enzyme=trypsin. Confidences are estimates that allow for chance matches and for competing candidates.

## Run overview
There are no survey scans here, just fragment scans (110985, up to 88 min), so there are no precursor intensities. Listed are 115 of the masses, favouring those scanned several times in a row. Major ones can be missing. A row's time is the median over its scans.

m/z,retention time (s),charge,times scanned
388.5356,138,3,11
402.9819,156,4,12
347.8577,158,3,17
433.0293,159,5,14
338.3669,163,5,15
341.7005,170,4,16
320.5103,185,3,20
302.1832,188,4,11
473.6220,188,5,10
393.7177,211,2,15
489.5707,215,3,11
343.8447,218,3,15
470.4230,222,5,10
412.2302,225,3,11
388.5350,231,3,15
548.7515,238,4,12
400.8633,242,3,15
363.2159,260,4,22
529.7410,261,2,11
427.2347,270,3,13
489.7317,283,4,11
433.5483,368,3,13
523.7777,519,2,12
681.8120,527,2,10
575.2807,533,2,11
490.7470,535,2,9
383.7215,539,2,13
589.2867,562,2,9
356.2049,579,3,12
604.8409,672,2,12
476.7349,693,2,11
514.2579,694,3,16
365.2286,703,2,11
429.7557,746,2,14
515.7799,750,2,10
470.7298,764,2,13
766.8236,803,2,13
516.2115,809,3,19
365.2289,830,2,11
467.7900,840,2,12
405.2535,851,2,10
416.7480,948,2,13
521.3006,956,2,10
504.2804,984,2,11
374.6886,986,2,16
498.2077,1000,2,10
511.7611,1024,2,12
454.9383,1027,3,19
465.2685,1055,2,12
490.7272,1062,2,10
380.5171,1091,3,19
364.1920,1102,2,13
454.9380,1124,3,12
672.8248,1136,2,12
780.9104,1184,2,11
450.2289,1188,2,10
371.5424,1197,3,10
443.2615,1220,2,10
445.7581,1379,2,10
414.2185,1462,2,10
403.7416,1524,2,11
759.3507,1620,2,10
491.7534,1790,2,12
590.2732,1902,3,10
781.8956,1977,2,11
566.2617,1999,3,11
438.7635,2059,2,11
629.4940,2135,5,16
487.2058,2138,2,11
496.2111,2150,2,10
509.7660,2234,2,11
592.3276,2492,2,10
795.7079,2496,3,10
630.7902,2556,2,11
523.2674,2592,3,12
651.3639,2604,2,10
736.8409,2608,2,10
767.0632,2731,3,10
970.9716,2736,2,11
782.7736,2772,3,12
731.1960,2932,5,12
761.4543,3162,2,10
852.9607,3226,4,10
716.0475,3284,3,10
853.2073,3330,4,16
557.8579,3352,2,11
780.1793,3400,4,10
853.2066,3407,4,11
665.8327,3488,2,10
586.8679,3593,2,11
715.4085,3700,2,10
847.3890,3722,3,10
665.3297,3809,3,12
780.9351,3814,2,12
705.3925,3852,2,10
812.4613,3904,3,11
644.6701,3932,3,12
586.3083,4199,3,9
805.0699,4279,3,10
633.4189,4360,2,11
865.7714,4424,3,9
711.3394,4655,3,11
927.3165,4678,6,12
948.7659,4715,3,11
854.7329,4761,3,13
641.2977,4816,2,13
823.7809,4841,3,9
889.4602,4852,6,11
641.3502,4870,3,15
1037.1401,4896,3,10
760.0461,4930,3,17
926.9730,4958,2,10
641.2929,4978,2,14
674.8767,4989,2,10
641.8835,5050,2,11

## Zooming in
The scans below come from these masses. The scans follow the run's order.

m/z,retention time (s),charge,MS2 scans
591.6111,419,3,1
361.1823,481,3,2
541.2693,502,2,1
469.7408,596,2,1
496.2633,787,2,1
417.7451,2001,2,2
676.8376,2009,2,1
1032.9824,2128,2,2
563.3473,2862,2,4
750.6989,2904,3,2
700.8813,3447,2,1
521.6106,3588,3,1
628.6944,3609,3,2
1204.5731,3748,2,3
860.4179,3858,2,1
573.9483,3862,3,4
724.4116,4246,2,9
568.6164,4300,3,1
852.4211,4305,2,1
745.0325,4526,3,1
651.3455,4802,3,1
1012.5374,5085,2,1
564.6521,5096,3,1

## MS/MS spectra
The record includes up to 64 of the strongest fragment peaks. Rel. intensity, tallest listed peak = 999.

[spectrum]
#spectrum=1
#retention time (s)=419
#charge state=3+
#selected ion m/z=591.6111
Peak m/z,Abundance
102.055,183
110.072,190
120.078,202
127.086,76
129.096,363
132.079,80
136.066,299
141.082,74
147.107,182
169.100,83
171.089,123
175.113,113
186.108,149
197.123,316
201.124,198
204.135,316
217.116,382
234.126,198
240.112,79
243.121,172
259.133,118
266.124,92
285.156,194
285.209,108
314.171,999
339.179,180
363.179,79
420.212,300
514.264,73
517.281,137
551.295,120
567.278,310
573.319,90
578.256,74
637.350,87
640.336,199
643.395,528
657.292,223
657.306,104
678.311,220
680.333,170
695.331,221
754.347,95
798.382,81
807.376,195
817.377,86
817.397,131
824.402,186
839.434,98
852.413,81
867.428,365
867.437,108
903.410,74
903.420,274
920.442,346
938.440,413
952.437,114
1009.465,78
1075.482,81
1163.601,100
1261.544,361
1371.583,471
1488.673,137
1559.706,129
Peaks accounted for: 551.295: y5, 680.333: y6, 817.397: y7, 1075.482: y9, 1261.544: y11, 1488.673: y13, 1559.706: y14, 285.156: b3, 1371.583: y12-H2O, 102.055: imm(E), 110.072: imm(H)
Call: VNAVQGEEEHEVGYGR
Est. probability: 0.90

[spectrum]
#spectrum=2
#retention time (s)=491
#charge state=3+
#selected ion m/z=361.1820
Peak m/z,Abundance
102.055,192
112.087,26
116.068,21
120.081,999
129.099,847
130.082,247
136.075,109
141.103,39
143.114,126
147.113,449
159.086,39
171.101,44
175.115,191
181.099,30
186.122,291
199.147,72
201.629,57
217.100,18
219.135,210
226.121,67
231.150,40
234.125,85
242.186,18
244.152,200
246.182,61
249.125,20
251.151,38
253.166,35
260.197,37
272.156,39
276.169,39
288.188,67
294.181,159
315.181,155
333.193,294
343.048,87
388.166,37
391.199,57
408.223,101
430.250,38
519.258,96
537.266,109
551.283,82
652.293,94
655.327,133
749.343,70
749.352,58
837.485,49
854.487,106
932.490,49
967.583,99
Peaks accounted for: 147.113: y1, 294.181: y2, 408.223: y3, 537.266: y4, 652.293: y5, 749.343: y6, 186.122: b2, 333.193: b3, 276.169: y2-H2O, 391.199: y3-NH3, 519.258: y4-H2O, 315.181: b3-H2O, 102.055: imm(E), 120.081: imm(F)
Call: GKFPDENFK
Est. probability: 0.99

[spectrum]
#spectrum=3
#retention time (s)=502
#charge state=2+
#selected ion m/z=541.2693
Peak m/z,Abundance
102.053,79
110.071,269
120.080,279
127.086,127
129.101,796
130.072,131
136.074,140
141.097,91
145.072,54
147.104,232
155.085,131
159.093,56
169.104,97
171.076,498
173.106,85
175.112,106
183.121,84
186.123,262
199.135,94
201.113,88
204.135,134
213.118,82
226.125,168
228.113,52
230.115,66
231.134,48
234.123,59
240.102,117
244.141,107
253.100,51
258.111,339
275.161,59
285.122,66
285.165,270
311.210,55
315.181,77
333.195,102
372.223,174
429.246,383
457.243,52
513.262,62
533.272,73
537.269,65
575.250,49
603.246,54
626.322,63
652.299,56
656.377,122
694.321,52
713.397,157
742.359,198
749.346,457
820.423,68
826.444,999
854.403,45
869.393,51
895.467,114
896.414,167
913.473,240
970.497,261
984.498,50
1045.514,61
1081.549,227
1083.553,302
Same neutral mass as scan 2, in a different charge state and at about the same time. Recurring here: that scan's b2, b3, y4, y5 and y6.
Peaks accounted for: 537.269: y4, 652.299: y5, 749.346: y6, 896.414: y7, 186.123: b2, 333.195: b3, 315.181: b3-H2O, 120.080: imm(F)
Call: GKFPDENFK
Est. probability: 0.75

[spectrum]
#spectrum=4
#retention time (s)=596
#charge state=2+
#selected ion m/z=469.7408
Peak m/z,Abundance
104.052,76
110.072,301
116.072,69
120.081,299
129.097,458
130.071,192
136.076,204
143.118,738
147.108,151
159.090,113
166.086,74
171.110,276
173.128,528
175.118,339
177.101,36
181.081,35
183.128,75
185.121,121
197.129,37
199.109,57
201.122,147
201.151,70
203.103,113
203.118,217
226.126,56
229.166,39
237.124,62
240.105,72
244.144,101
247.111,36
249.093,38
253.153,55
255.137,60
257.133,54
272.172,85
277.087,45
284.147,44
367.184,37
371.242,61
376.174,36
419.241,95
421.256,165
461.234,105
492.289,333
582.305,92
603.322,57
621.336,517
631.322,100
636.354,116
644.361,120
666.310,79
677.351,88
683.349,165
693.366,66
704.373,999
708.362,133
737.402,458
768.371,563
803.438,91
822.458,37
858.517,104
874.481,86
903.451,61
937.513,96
Peaks accounted for: 175.118: y1, 421.256: y3, 492.289: y4, 621.336: y5, 768.371: y6, 171.110: b2, 603.322: y5-H2O, 704.373: y6-CH4SO, 376.174: y6-NH3(2+), 803.438: y7-CH4SO, 143.118: a2, 461.234: p-NH3(2+), 104.052: imm(M), 120.081: imm(F)
Call: AVM(+15.99)EAFVR
Est. probability: 0.99

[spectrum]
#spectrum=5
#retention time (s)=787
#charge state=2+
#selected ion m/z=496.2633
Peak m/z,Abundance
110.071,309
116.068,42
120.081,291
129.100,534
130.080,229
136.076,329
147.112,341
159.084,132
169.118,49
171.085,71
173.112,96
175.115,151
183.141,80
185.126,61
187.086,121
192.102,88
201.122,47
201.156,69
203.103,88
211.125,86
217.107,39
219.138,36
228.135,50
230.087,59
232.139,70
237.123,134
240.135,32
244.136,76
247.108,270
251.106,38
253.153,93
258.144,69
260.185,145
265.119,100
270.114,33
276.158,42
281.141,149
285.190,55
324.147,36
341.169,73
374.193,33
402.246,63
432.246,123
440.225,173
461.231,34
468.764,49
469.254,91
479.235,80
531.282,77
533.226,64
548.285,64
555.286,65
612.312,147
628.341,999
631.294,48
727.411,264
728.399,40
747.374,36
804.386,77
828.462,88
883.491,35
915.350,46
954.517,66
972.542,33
Peaks accounted for: 402.246: y3, 531.282: y4, 628.341: y5, 727.411: y6, 828.462: y7, 265.119: b2, 461.231: b4, 247.108: b2-H2O, 237.123: a2, 136.076: imm(Y)
Call: YTVPENIR
Est. probability: 0.99

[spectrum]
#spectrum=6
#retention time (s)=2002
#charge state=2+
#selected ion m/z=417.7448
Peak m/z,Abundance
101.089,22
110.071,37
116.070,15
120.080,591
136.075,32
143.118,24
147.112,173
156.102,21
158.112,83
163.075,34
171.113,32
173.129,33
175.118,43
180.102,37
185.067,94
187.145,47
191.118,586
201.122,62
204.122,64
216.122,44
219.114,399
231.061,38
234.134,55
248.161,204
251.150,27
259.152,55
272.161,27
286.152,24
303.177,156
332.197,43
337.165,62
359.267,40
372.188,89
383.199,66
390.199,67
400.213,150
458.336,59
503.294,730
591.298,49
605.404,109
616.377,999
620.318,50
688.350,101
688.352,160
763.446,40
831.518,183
Peaks accounted for: 175.118: y1, 303.177: y3, 503.294: y5, 616.377: y6, 763.446: y7, 219.114: b2, 332.197: b3, 286.152: y3-NH3, 191.118: a2, 143.118: int. LG-CO, 171.113: int. LG, 173.129: int. LS-CO, 201.122: int. LS, 120.080: imm(F)
Call: AFLSLGAR
Est. probability: 0.98

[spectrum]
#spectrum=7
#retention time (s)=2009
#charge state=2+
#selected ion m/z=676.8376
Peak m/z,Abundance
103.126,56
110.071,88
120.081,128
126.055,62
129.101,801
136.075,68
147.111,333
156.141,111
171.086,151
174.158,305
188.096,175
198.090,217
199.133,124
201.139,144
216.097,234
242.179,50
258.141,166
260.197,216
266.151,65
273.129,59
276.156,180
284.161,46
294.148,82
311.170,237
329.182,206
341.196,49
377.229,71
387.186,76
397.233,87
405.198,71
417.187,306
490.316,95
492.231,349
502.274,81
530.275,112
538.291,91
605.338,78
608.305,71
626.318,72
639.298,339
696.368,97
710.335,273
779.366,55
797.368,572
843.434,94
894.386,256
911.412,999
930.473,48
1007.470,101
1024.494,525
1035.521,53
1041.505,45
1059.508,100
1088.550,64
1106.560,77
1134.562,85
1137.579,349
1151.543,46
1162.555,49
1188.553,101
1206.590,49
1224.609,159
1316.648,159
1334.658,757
Peaks accounted for: 147.111: y1, 276.156: y2, 405.198: y3, 492.231: y4, 639.298: y5, 710.335: y6, 797.368: y7, 911.412: y8, 1024.494: y9, 1137.579: y10, 1224.609: y11, 216.097: b2, 329.182: b3, 129.101: y1-H2O, 387.186: y3-H2O, 894.386: y8-NH3, 1007.470: y9-NH3, 1206.590: y11-H2O, 198.090: b2-H2O, 311.170: b3-H2O, 626.318: b6-NH3, 696.368: b7-H2O, 843.434: b8-H2O, 930.473: b9-H2O, 1059.508: b10-H2O, 1188.553: b11-H2O, 120.081: imm(F)
Call: QSLLNSAFSEEK
Est. probability: 0.99

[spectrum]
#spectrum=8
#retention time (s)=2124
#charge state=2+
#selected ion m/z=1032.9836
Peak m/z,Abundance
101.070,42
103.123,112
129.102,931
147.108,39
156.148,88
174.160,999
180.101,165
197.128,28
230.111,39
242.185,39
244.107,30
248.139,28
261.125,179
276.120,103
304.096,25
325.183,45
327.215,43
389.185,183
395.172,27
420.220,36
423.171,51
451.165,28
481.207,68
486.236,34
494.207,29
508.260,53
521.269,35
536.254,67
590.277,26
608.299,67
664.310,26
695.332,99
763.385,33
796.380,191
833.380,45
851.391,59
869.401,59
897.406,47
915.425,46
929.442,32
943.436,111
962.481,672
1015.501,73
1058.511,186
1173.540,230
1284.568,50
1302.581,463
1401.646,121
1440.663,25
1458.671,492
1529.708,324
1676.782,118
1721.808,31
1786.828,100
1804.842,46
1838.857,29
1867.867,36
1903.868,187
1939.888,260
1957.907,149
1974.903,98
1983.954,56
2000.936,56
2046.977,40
Peaks accounted for: 420.220: y4, 521.269: y5, 608.299: y6, 695.332: y7, 796.380: y8, 1058.511: y10, 1173.540: y11, 1302.581: y12, 1401.646: y13, 1458.671: y14, 1529.708: y15, 1676.782: y16, 1804.842: y17, 261.125: b2, 389.185: b3, 536.254: b4, 664.310: b6, 763.385: b7, 1284.568: y12-H2O, 1786.828: y17-H2O, 197.128: b2-CH4SO, 508.260: a4, 276.120: int. TSS, 423.171: int. M(+15.99)QF, 494.207: int. M(+15.99)QFA, 101.070: imm(Q)
Call: LM(+15.99)QFAGVEDVYTSSTGSTR
Est. probability: 0.99

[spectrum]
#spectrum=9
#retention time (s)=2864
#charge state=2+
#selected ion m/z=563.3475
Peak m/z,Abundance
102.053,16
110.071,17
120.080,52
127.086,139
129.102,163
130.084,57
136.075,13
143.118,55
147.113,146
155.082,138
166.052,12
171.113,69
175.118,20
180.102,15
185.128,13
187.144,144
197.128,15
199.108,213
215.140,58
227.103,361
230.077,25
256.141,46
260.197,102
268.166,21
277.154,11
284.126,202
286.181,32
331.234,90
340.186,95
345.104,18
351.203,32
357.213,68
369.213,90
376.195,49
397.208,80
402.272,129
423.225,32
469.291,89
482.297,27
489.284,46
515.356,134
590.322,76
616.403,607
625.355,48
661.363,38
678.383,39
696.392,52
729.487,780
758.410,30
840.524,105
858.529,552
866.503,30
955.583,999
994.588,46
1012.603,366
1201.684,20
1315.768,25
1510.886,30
Peaks accounted for: 147.113: y1, 260.197: y2, 331.234: y3, 402.272: y4, 515.356: y5, 616.403: y6, 729.487: y7, 858.529: y8, 955.583: y9, 1012.603: y10, 171.113: b2, 268.166: b3, 397.208: b4, 866.503: b9, 129.102: y1-H2O, 130.084: y1-NH3, 840.524: y8-H2O, 469.291: y9-H2O(2+), 994.588: y10-H2O, 143.118: a2, 369.213: a4, 127.086: int. GP-CO, 155.082: int. GP, 185.128: int. LA, 187.144: int. IT-CO, 197.128: int. IT-H2O, 199.108: int. PE-CO, 215.140: int. IT, 227.103: int. PE, 284.126: int. GPE, 340.186: int. PEI, 357.213: int. TLAA, 625.355: int. PEITLA
Call: LGPEITLAALK
Est. probability: 0.99

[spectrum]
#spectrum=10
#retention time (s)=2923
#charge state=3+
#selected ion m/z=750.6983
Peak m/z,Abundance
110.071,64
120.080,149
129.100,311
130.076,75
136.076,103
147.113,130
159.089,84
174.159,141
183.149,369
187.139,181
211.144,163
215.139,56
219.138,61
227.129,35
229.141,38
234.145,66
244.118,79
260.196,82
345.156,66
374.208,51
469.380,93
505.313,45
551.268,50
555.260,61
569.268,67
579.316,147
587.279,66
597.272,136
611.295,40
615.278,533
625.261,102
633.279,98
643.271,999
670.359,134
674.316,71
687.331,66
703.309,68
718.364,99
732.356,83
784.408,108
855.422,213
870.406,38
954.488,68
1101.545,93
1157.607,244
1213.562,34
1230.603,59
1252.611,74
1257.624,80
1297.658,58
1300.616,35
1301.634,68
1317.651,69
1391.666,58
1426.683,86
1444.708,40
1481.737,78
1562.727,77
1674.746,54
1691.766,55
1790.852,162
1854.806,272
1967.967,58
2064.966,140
Peaks accounted for: 147.113: y1, 260.196: y2, 718.364: y6, 855.422: y7, 954.488: y8, 1101.545: y9, 1230.603: y10, 1301.634: y11, 1562.727: y13, 1691.766: y14, 1854.806: y15, 2064.966: y17, 1213.562: y10-NH3, 1674.746: y14-NH3, 374.208: int. PIY, 110.071: imm(H), 120.080: imm(F), 136.076: imm(Y)
Call: LAPIYENM(+15.99)AEFVHEAEELK via the M+1 peak
Est. probability: 0.98

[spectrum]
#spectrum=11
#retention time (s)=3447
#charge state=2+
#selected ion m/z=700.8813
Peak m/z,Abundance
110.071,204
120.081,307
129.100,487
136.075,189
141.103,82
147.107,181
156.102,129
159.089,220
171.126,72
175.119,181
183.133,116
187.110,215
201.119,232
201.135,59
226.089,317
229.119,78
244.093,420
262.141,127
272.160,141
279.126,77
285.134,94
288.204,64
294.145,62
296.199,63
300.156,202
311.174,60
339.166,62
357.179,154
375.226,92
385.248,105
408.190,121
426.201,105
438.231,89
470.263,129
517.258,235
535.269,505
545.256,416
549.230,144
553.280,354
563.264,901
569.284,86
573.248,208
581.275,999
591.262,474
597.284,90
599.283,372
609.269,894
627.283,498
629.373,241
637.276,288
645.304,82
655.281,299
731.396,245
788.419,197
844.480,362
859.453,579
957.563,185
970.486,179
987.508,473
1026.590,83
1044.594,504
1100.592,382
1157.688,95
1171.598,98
Peaks accounted for: 262.141: y2, 375.226: y3, 731.396: y6, 844.480: y7, 957.563: y8, 1044.594: y9, 1157.688: y10, 244.093: b2, 357.179: b3, 1026.590: y9-H2O, 339.166: b3-H2O, 426.201: b4-H2O
Call: ENISLLNEIIDK
Est. probability: 0.90

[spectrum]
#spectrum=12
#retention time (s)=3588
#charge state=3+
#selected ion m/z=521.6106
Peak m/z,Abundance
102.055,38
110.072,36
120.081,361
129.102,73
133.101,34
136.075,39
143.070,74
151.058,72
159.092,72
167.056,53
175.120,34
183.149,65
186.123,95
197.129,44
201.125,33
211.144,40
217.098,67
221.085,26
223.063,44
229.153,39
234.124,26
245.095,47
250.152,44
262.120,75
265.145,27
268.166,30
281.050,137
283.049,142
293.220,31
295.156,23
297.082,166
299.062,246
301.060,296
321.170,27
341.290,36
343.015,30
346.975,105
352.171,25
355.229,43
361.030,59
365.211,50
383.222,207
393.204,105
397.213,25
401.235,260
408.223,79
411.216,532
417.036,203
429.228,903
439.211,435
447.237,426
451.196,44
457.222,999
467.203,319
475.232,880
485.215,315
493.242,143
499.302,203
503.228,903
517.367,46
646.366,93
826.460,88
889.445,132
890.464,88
Peaks accounted for: 175.120: y1, 499.302: y5, 250.152: y5(2+), 646.366: y6, 890.464: y8, 262.120: b2, 826.460: y8-CH4SO, 245.095: b2-NH3, 234.124: a2, 120.081: imm(F)
Call: FNPISLPM(+15.99)FPGGIR via the M+1 peak
Est. probability: 0.35

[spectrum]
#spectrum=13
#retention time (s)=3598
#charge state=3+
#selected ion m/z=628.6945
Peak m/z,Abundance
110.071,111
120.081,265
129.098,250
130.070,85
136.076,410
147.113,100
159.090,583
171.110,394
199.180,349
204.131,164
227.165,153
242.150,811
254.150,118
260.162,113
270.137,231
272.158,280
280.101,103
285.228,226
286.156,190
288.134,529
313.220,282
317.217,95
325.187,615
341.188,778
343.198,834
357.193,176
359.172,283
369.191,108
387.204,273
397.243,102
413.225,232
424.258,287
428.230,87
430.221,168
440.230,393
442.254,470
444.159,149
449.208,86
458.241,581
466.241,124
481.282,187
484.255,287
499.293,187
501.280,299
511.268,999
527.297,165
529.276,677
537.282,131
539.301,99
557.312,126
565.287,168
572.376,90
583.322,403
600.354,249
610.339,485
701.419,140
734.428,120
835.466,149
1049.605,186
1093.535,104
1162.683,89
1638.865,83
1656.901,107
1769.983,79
Peaks accounted for: no assignments
Call: no reliable match

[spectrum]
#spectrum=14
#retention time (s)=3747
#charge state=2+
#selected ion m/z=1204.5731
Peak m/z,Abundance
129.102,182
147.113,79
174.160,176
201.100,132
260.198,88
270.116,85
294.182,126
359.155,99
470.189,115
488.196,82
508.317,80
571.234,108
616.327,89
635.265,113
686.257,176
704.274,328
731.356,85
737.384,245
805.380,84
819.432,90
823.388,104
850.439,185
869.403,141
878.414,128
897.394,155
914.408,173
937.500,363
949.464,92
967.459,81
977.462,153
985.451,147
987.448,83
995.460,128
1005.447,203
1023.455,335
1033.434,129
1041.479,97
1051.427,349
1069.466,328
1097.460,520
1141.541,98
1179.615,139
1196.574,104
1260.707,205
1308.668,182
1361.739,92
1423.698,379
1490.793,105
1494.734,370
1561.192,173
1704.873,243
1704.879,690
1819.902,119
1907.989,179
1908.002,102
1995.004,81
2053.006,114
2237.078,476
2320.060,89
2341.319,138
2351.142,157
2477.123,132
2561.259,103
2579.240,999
Peaks accounted for: 147.113: y1, 294.182: y2, 508.317: y4, 737.384: y6, 937.500: y8, 1179.615: y10, 1308.668: y11, 1423.698: y12, 1494.734: y13, 1704.873: y15, 1819.902: y16, 359.155: b4, 488.196: b5, 704.274: b7, 914.408: b9, 985.451: b10, 129.102: y1-H2O, 2320.060: y21-NH3, 470.189: b5-H2O, 571.234: b6-H2O, 686.257: b7-H2O
Call: AEGTETDPLADEELSINDTIFK
Est. probability: 0.99

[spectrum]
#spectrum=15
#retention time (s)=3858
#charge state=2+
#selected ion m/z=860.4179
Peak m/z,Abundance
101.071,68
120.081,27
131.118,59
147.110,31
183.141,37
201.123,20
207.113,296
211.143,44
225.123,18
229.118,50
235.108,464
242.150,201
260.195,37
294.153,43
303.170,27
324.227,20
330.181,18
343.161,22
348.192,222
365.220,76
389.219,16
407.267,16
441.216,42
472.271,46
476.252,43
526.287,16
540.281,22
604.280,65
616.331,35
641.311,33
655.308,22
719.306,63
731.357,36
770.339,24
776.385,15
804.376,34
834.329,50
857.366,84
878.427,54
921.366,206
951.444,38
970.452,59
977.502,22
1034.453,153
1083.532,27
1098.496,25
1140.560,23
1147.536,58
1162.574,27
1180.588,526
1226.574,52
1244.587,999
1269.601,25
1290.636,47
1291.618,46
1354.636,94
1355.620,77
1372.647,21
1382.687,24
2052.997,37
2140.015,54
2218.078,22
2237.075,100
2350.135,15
Peaks accounted for: 147.110: y1, 441.216: y3, 604.280: y4, 719.306: y5, 834.329: y6, 921.366: y7, 1034.453: y8, 1147.536: y9, 1244.587: y10, 1372.647: y11, 235.108: b2, 348.192: b3, 476.252: b4, 540.281: y4-CH4SO, 655.308: y5-CH4SO, 770.339: y6-CH4SO, 857.366: y7-CH4SO, 970.452: y8-CH4SO, 1083.532: y9-CH4SO, 1180.588: y10-CH4SO, 1226.574: y10-H2O, 1354.636: y11-H2O, 1355.620: y11-NH3, 330.181: b3-H2O, 207.113: a2, 201.123: int. LS, 211.143: int. PL, 242.150: int. LQ, 324.227: int. PLL, 389.219: int. FLQ, 526.287: int. PLLSD, 641.311: int. PLLSDD, 101.071: imm(Q), 120.081: imm(F)
Call: SFLQPLLSDDYFM(+15.99)K
Est. probability: 0.99

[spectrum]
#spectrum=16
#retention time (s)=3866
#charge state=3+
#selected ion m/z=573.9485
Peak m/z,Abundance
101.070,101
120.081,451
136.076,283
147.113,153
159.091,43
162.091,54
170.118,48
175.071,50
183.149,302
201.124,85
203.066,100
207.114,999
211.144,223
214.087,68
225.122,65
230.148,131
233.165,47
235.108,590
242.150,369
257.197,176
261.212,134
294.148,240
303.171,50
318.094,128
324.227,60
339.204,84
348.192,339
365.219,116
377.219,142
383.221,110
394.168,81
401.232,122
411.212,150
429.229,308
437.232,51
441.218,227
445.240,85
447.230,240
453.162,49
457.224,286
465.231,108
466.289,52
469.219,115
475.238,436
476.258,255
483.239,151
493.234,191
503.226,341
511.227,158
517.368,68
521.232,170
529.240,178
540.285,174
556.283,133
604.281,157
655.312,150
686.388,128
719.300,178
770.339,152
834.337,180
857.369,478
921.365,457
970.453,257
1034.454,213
Same neutral mass as scan 15, in a different charge state and at about the same time. Recurring here: that scan's b4, y1, y3, y4, y5, y6, y7 and y8.
Peaks accounted for: 147.113: y1, 294.148: y2, 441.218: y3, 604.281: y4, 719.300: y5, 834.337: y6, 921.365: y7, 1034.454: y8, 235.108: b2, 348.192: b3, 476.258: b4, 686.388: b6, 377.219: y3-CH4SO, 540.285: y4-CH4SO, 655.312: y5-CH4SO, 770.339: y6-CH4SO, 857.369: y7-CH4SO, 970.453: y8-CH4SO, 556.283: b5-NH3, 207.114: a2, 175.071: int. SD-CO, 183.149: int. PL-CO, 201.124: int. LS, 203.066: int. SD, 211.144: int. PL, 242.150: int. LQ, 318.094: int. SDD, 324.227: int. PLL, 339.204: int. LQP, 101.070: imm(Q), 120.081: imm(F), 136.076: imm(Y)
Call: SFLQPLLSDDYFM(+15.99)K
Est. probability: 0.99

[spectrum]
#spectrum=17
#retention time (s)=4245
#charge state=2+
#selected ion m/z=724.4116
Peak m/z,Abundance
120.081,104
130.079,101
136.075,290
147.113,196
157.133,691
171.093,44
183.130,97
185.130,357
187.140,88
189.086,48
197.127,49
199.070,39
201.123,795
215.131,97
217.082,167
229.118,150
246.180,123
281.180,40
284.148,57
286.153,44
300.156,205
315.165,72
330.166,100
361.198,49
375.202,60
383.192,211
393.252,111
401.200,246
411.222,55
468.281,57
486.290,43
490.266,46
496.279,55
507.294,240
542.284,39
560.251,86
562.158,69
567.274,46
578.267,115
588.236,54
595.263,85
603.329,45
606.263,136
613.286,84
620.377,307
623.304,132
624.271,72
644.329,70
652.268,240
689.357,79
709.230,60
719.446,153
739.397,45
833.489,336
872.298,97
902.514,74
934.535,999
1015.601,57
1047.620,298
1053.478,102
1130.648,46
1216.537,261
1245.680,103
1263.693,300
Peaks accounted for: 147.113: y1, 246.180: y2, 393.252: y3, 507.294: y4, 620.377: y5, 719.446: y6, 833.489: y7, 934.535: y8, 1047.620: y9, 1263.693: y11, 185.130: b2, 300.156: b3, 401.200: b4, 490.266: y4-NH3, 1130.648: y10-H2O, 1245.680: y11-H2O, 383.192: b4-H2O, 496.279: b5-H2O, 157.133: a2, 189.086: int. DT-CO, 199.070: int. DT-H2O, 201.123: int. LD-CO, 217.082: int. DT, 229.118: int. LD, 315.165: int. TNV, 330.166: int. LDT, 375.202: int. LNF, 120.081: imm(F)
Call: ALDTLTNVLNFVK
Est. probability: 0.99

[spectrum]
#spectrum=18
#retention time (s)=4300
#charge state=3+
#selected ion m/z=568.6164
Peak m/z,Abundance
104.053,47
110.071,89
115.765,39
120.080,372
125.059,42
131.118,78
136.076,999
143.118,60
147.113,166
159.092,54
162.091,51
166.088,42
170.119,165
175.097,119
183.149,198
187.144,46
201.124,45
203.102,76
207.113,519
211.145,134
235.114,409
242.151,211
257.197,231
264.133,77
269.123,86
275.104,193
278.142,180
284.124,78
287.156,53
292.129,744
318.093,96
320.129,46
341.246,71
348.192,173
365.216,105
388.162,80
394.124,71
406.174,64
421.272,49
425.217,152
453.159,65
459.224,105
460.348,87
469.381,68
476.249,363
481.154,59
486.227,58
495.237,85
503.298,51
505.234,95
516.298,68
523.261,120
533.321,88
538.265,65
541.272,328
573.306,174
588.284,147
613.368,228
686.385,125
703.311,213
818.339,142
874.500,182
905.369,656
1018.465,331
Against scan 15, this peptide measures about 15.99 Da lighter. Shared peaks include that scan's b3, b4 and y1. Shifted by that mass: scan 15's y3 to 425.217, y4 to 588.284, y5 to 703.311, y6 to 818.339, y7 to 905.369.
Peaks accounted for: 147.113: y1, 425.217: y3, 588.284: y4, 703.311: y5, 818.339: y6, 905.369: y7, 1018.465: y8, 348.192: b3, 476.249: b4, 573.306: b5, 686.385: b6, 459.224: b4-NH3, 207.113: a2, 183.149: int. PL-CO, 201.124: int. LS, 211.145: int. PL, 242.151: int. LQ, 318.093: int. SDD, 394.124: int. DDY, 481.154: int. SDDY, 104.053: imm(M), 120.080: imm(F), 136.076: imm(Y)
Call: SFLQPLLSDDYFMK
Est. probability: 0.99

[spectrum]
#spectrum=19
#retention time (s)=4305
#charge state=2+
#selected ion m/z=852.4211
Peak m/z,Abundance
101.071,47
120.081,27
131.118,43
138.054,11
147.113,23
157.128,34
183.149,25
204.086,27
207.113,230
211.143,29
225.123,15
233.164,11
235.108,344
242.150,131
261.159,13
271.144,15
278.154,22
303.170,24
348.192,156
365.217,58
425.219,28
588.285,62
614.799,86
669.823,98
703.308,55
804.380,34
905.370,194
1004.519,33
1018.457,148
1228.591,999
The same neutral mass as scan 18, at another charge and at about the same time. Recurring here: that scan's b3, y1, y3, y4, y5, y7 and y8.
Peaks accounted for: 147.113: y1, 278.154: y2, 425.219: y3, 588.285: y4, 703.308: y5, 905.370: y7, 1018.457: y8, 1228.591: y10, 614.799: y10(2+), 235.108: b2, 348.192: b3, 669.823: y11-H2O(2+), 207.113: a2, 183.149: int. PL-CO, 211.143: int. PL, 233.164: int. FL-CO, 242.150: int. LQ, 261.159: int. FL, 101.071: imm(Q), 120.081: imm(F)
Call: SFLQPLLSDDYFMK
Est. probability: 0.99

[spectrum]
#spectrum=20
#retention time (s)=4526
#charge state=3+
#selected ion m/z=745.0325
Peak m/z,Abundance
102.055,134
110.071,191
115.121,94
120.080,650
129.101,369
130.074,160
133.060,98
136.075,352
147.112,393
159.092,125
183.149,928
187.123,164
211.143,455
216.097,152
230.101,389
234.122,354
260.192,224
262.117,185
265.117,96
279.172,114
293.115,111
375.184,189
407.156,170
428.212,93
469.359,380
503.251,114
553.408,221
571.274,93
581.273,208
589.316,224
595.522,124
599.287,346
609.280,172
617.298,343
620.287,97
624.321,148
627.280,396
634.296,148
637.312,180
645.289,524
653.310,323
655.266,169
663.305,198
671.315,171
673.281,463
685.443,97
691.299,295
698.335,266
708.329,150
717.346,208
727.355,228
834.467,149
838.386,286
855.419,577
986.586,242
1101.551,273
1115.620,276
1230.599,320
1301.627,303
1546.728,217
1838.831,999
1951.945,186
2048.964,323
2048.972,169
Peaks accounted for: 147.112: y1, 260.192: y2, 589.316: y5, 855.419: y7, 428.212: y7(2+), 1101.551: y9, 1230.599: y10, 1301.627: y11, 1546.728: y13, 838.386: y14(2+), 1838.831: y15, 1951.945: y16, 2048.964: y17, 129.101: y1-H2O, 708.329: y12-NH3(2+), 407.156: int. YEN, 503.251: int. PIYE, 102.055: imm(E), 110.071: imm(H), 120.080: imm(F), 136.075: imm(Y)
Call: LAPIYENMAEFVHEAEELK
Est. probability: 0.99

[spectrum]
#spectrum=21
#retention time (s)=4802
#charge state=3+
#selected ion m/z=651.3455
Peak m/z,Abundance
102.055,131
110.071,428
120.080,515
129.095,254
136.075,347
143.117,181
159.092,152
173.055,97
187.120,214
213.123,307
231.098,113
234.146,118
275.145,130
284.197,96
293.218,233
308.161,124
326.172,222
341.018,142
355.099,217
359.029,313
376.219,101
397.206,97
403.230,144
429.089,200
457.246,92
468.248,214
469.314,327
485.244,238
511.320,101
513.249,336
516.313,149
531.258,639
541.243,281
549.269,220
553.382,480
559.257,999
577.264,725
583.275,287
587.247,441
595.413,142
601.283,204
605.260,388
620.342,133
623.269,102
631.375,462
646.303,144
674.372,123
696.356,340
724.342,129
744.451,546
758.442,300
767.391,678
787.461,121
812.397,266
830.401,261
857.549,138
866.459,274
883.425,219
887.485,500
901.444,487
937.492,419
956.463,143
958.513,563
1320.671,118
Peaks accounted for: 234.146: y2, 468.248: y4, 583.275: y5, 696.356: y6, 767.391: y7, 866.459: y8, 937.492: y9, 830.401: b7, 901.444: b8, 485.244: b4-NH3, 812.397: b7-H2O, 883.425: b8-H2O, 284.197: int. IAV, 136.075: imm(Y)
Call: QPYLVNDAIAVAIDYASK via the M+1 peak
Est. probability: 0.99

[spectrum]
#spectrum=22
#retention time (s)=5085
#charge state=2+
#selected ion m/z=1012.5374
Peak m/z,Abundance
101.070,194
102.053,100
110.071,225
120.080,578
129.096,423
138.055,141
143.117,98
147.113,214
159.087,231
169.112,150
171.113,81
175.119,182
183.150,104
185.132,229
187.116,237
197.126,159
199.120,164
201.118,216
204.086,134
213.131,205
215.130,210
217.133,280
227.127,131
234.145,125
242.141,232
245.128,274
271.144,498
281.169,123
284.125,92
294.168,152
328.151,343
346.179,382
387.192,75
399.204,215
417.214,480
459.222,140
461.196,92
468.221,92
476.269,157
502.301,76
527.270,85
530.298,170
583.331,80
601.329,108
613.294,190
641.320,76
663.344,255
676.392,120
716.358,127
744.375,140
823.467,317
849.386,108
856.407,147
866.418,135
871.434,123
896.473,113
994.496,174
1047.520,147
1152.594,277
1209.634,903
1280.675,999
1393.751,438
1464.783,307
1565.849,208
Peaks accounted for: 147.113: y1, 234.145: y2, 476.269: y4, 676.392: y6, 823.467: y7, 1152.594: y10, 1209.634: y11, 1280.675: y12, 1393.751: y13, 1464.783: y14, 1565.849: y15, 459.222: b4, 896.473: y17-H2O(2+), 613.294: b6-H2O, 346.179: int. PFT, 417.214: int. PFTA, 530.298: int. PFTAI, 601.329: int. PFTAIA, 120.080: imm(F)
Call: DVPFTAIAGSEIFSLELSK
Est. probability: 0.99

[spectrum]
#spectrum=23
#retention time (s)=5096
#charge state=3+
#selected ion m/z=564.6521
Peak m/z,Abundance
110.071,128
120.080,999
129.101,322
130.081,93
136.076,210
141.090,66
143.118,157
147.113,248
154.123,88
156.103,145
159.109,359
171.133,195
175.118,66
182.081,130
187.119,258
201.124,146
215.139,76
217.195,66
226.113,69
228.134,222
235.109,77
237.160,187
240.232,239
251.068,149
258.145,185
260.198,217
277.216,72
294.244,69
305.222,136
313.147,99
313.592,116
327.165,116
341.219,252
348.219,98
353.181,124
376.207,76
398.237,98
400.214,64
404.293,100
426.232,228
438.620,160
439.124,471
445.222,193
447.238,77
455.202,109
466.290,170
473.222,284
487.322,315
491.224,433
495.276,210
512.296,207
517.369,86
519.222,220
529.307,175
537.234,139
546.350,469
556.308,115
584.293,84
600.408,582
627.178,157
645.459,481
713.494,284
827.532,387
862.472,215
Peaks accounted for: 147.113: y1, 260.198: y2, 487.322: y4, 600.408: y5, 713.494: y6, 827.532: y7, 258.145: b3, 129.101: y1-H2O, 327.165: b4-H2O, 426.232: b5-H2O, 341.219: int. NLL, 120.080: imm(F)
Call: SGISVASDFNLLNLLK via the M+1 peak
Est. probability: 0.90

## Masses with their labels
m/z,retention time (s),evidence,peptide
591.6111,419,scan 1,VNAVQGEEEHEVGYGR
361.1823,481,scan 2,GKFPDENFK
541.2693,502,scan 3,GKFPDENFK (uncertain)
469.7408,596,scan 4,AVM(+15.99)EAFVR
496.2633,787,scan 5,YTVPENIR
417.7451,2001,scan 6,AFLSLGAR
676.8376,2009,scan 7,QSLLNSAFSEEK
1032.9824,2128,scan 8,LM(+15.99)QFAGVEDVYTSSTGSTR
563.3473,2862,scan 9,LGPEITLAALK
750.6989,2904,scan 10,LAPIYENM(+15.99)AEFVHEAEELK via the M+1 peak
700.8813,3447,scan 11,ENISLLNEIIDK
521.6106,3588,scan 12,FNPISLPM(+15.99)FPGGIR via the M+1 peak (only a guess)
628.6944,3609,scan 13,unlabelled
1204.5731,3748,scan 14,AEGTETDPLADEELSINDTIFK
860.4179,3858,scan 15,SFLQPLLSDDYFM(+15.99)K
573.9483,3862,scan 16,SFLQPLLSDDYFM(+15.99)K
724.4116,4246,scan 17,ALDTLTNVLNFVK
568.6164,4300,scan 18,SFLQPLLSDDYFMK
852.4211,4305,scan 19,SFLQPLLSDDYFMK
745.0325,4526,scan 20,LAPIYENMAEFVHEAEELK
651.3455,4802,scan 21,QPYLVNDAIAVAIDYASK via the M+1 peak
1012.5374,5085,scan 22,DVPFTAIAGSEIFSLELSK
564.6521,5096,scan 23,SGISVASDFNLLNLLK via the M+1 peak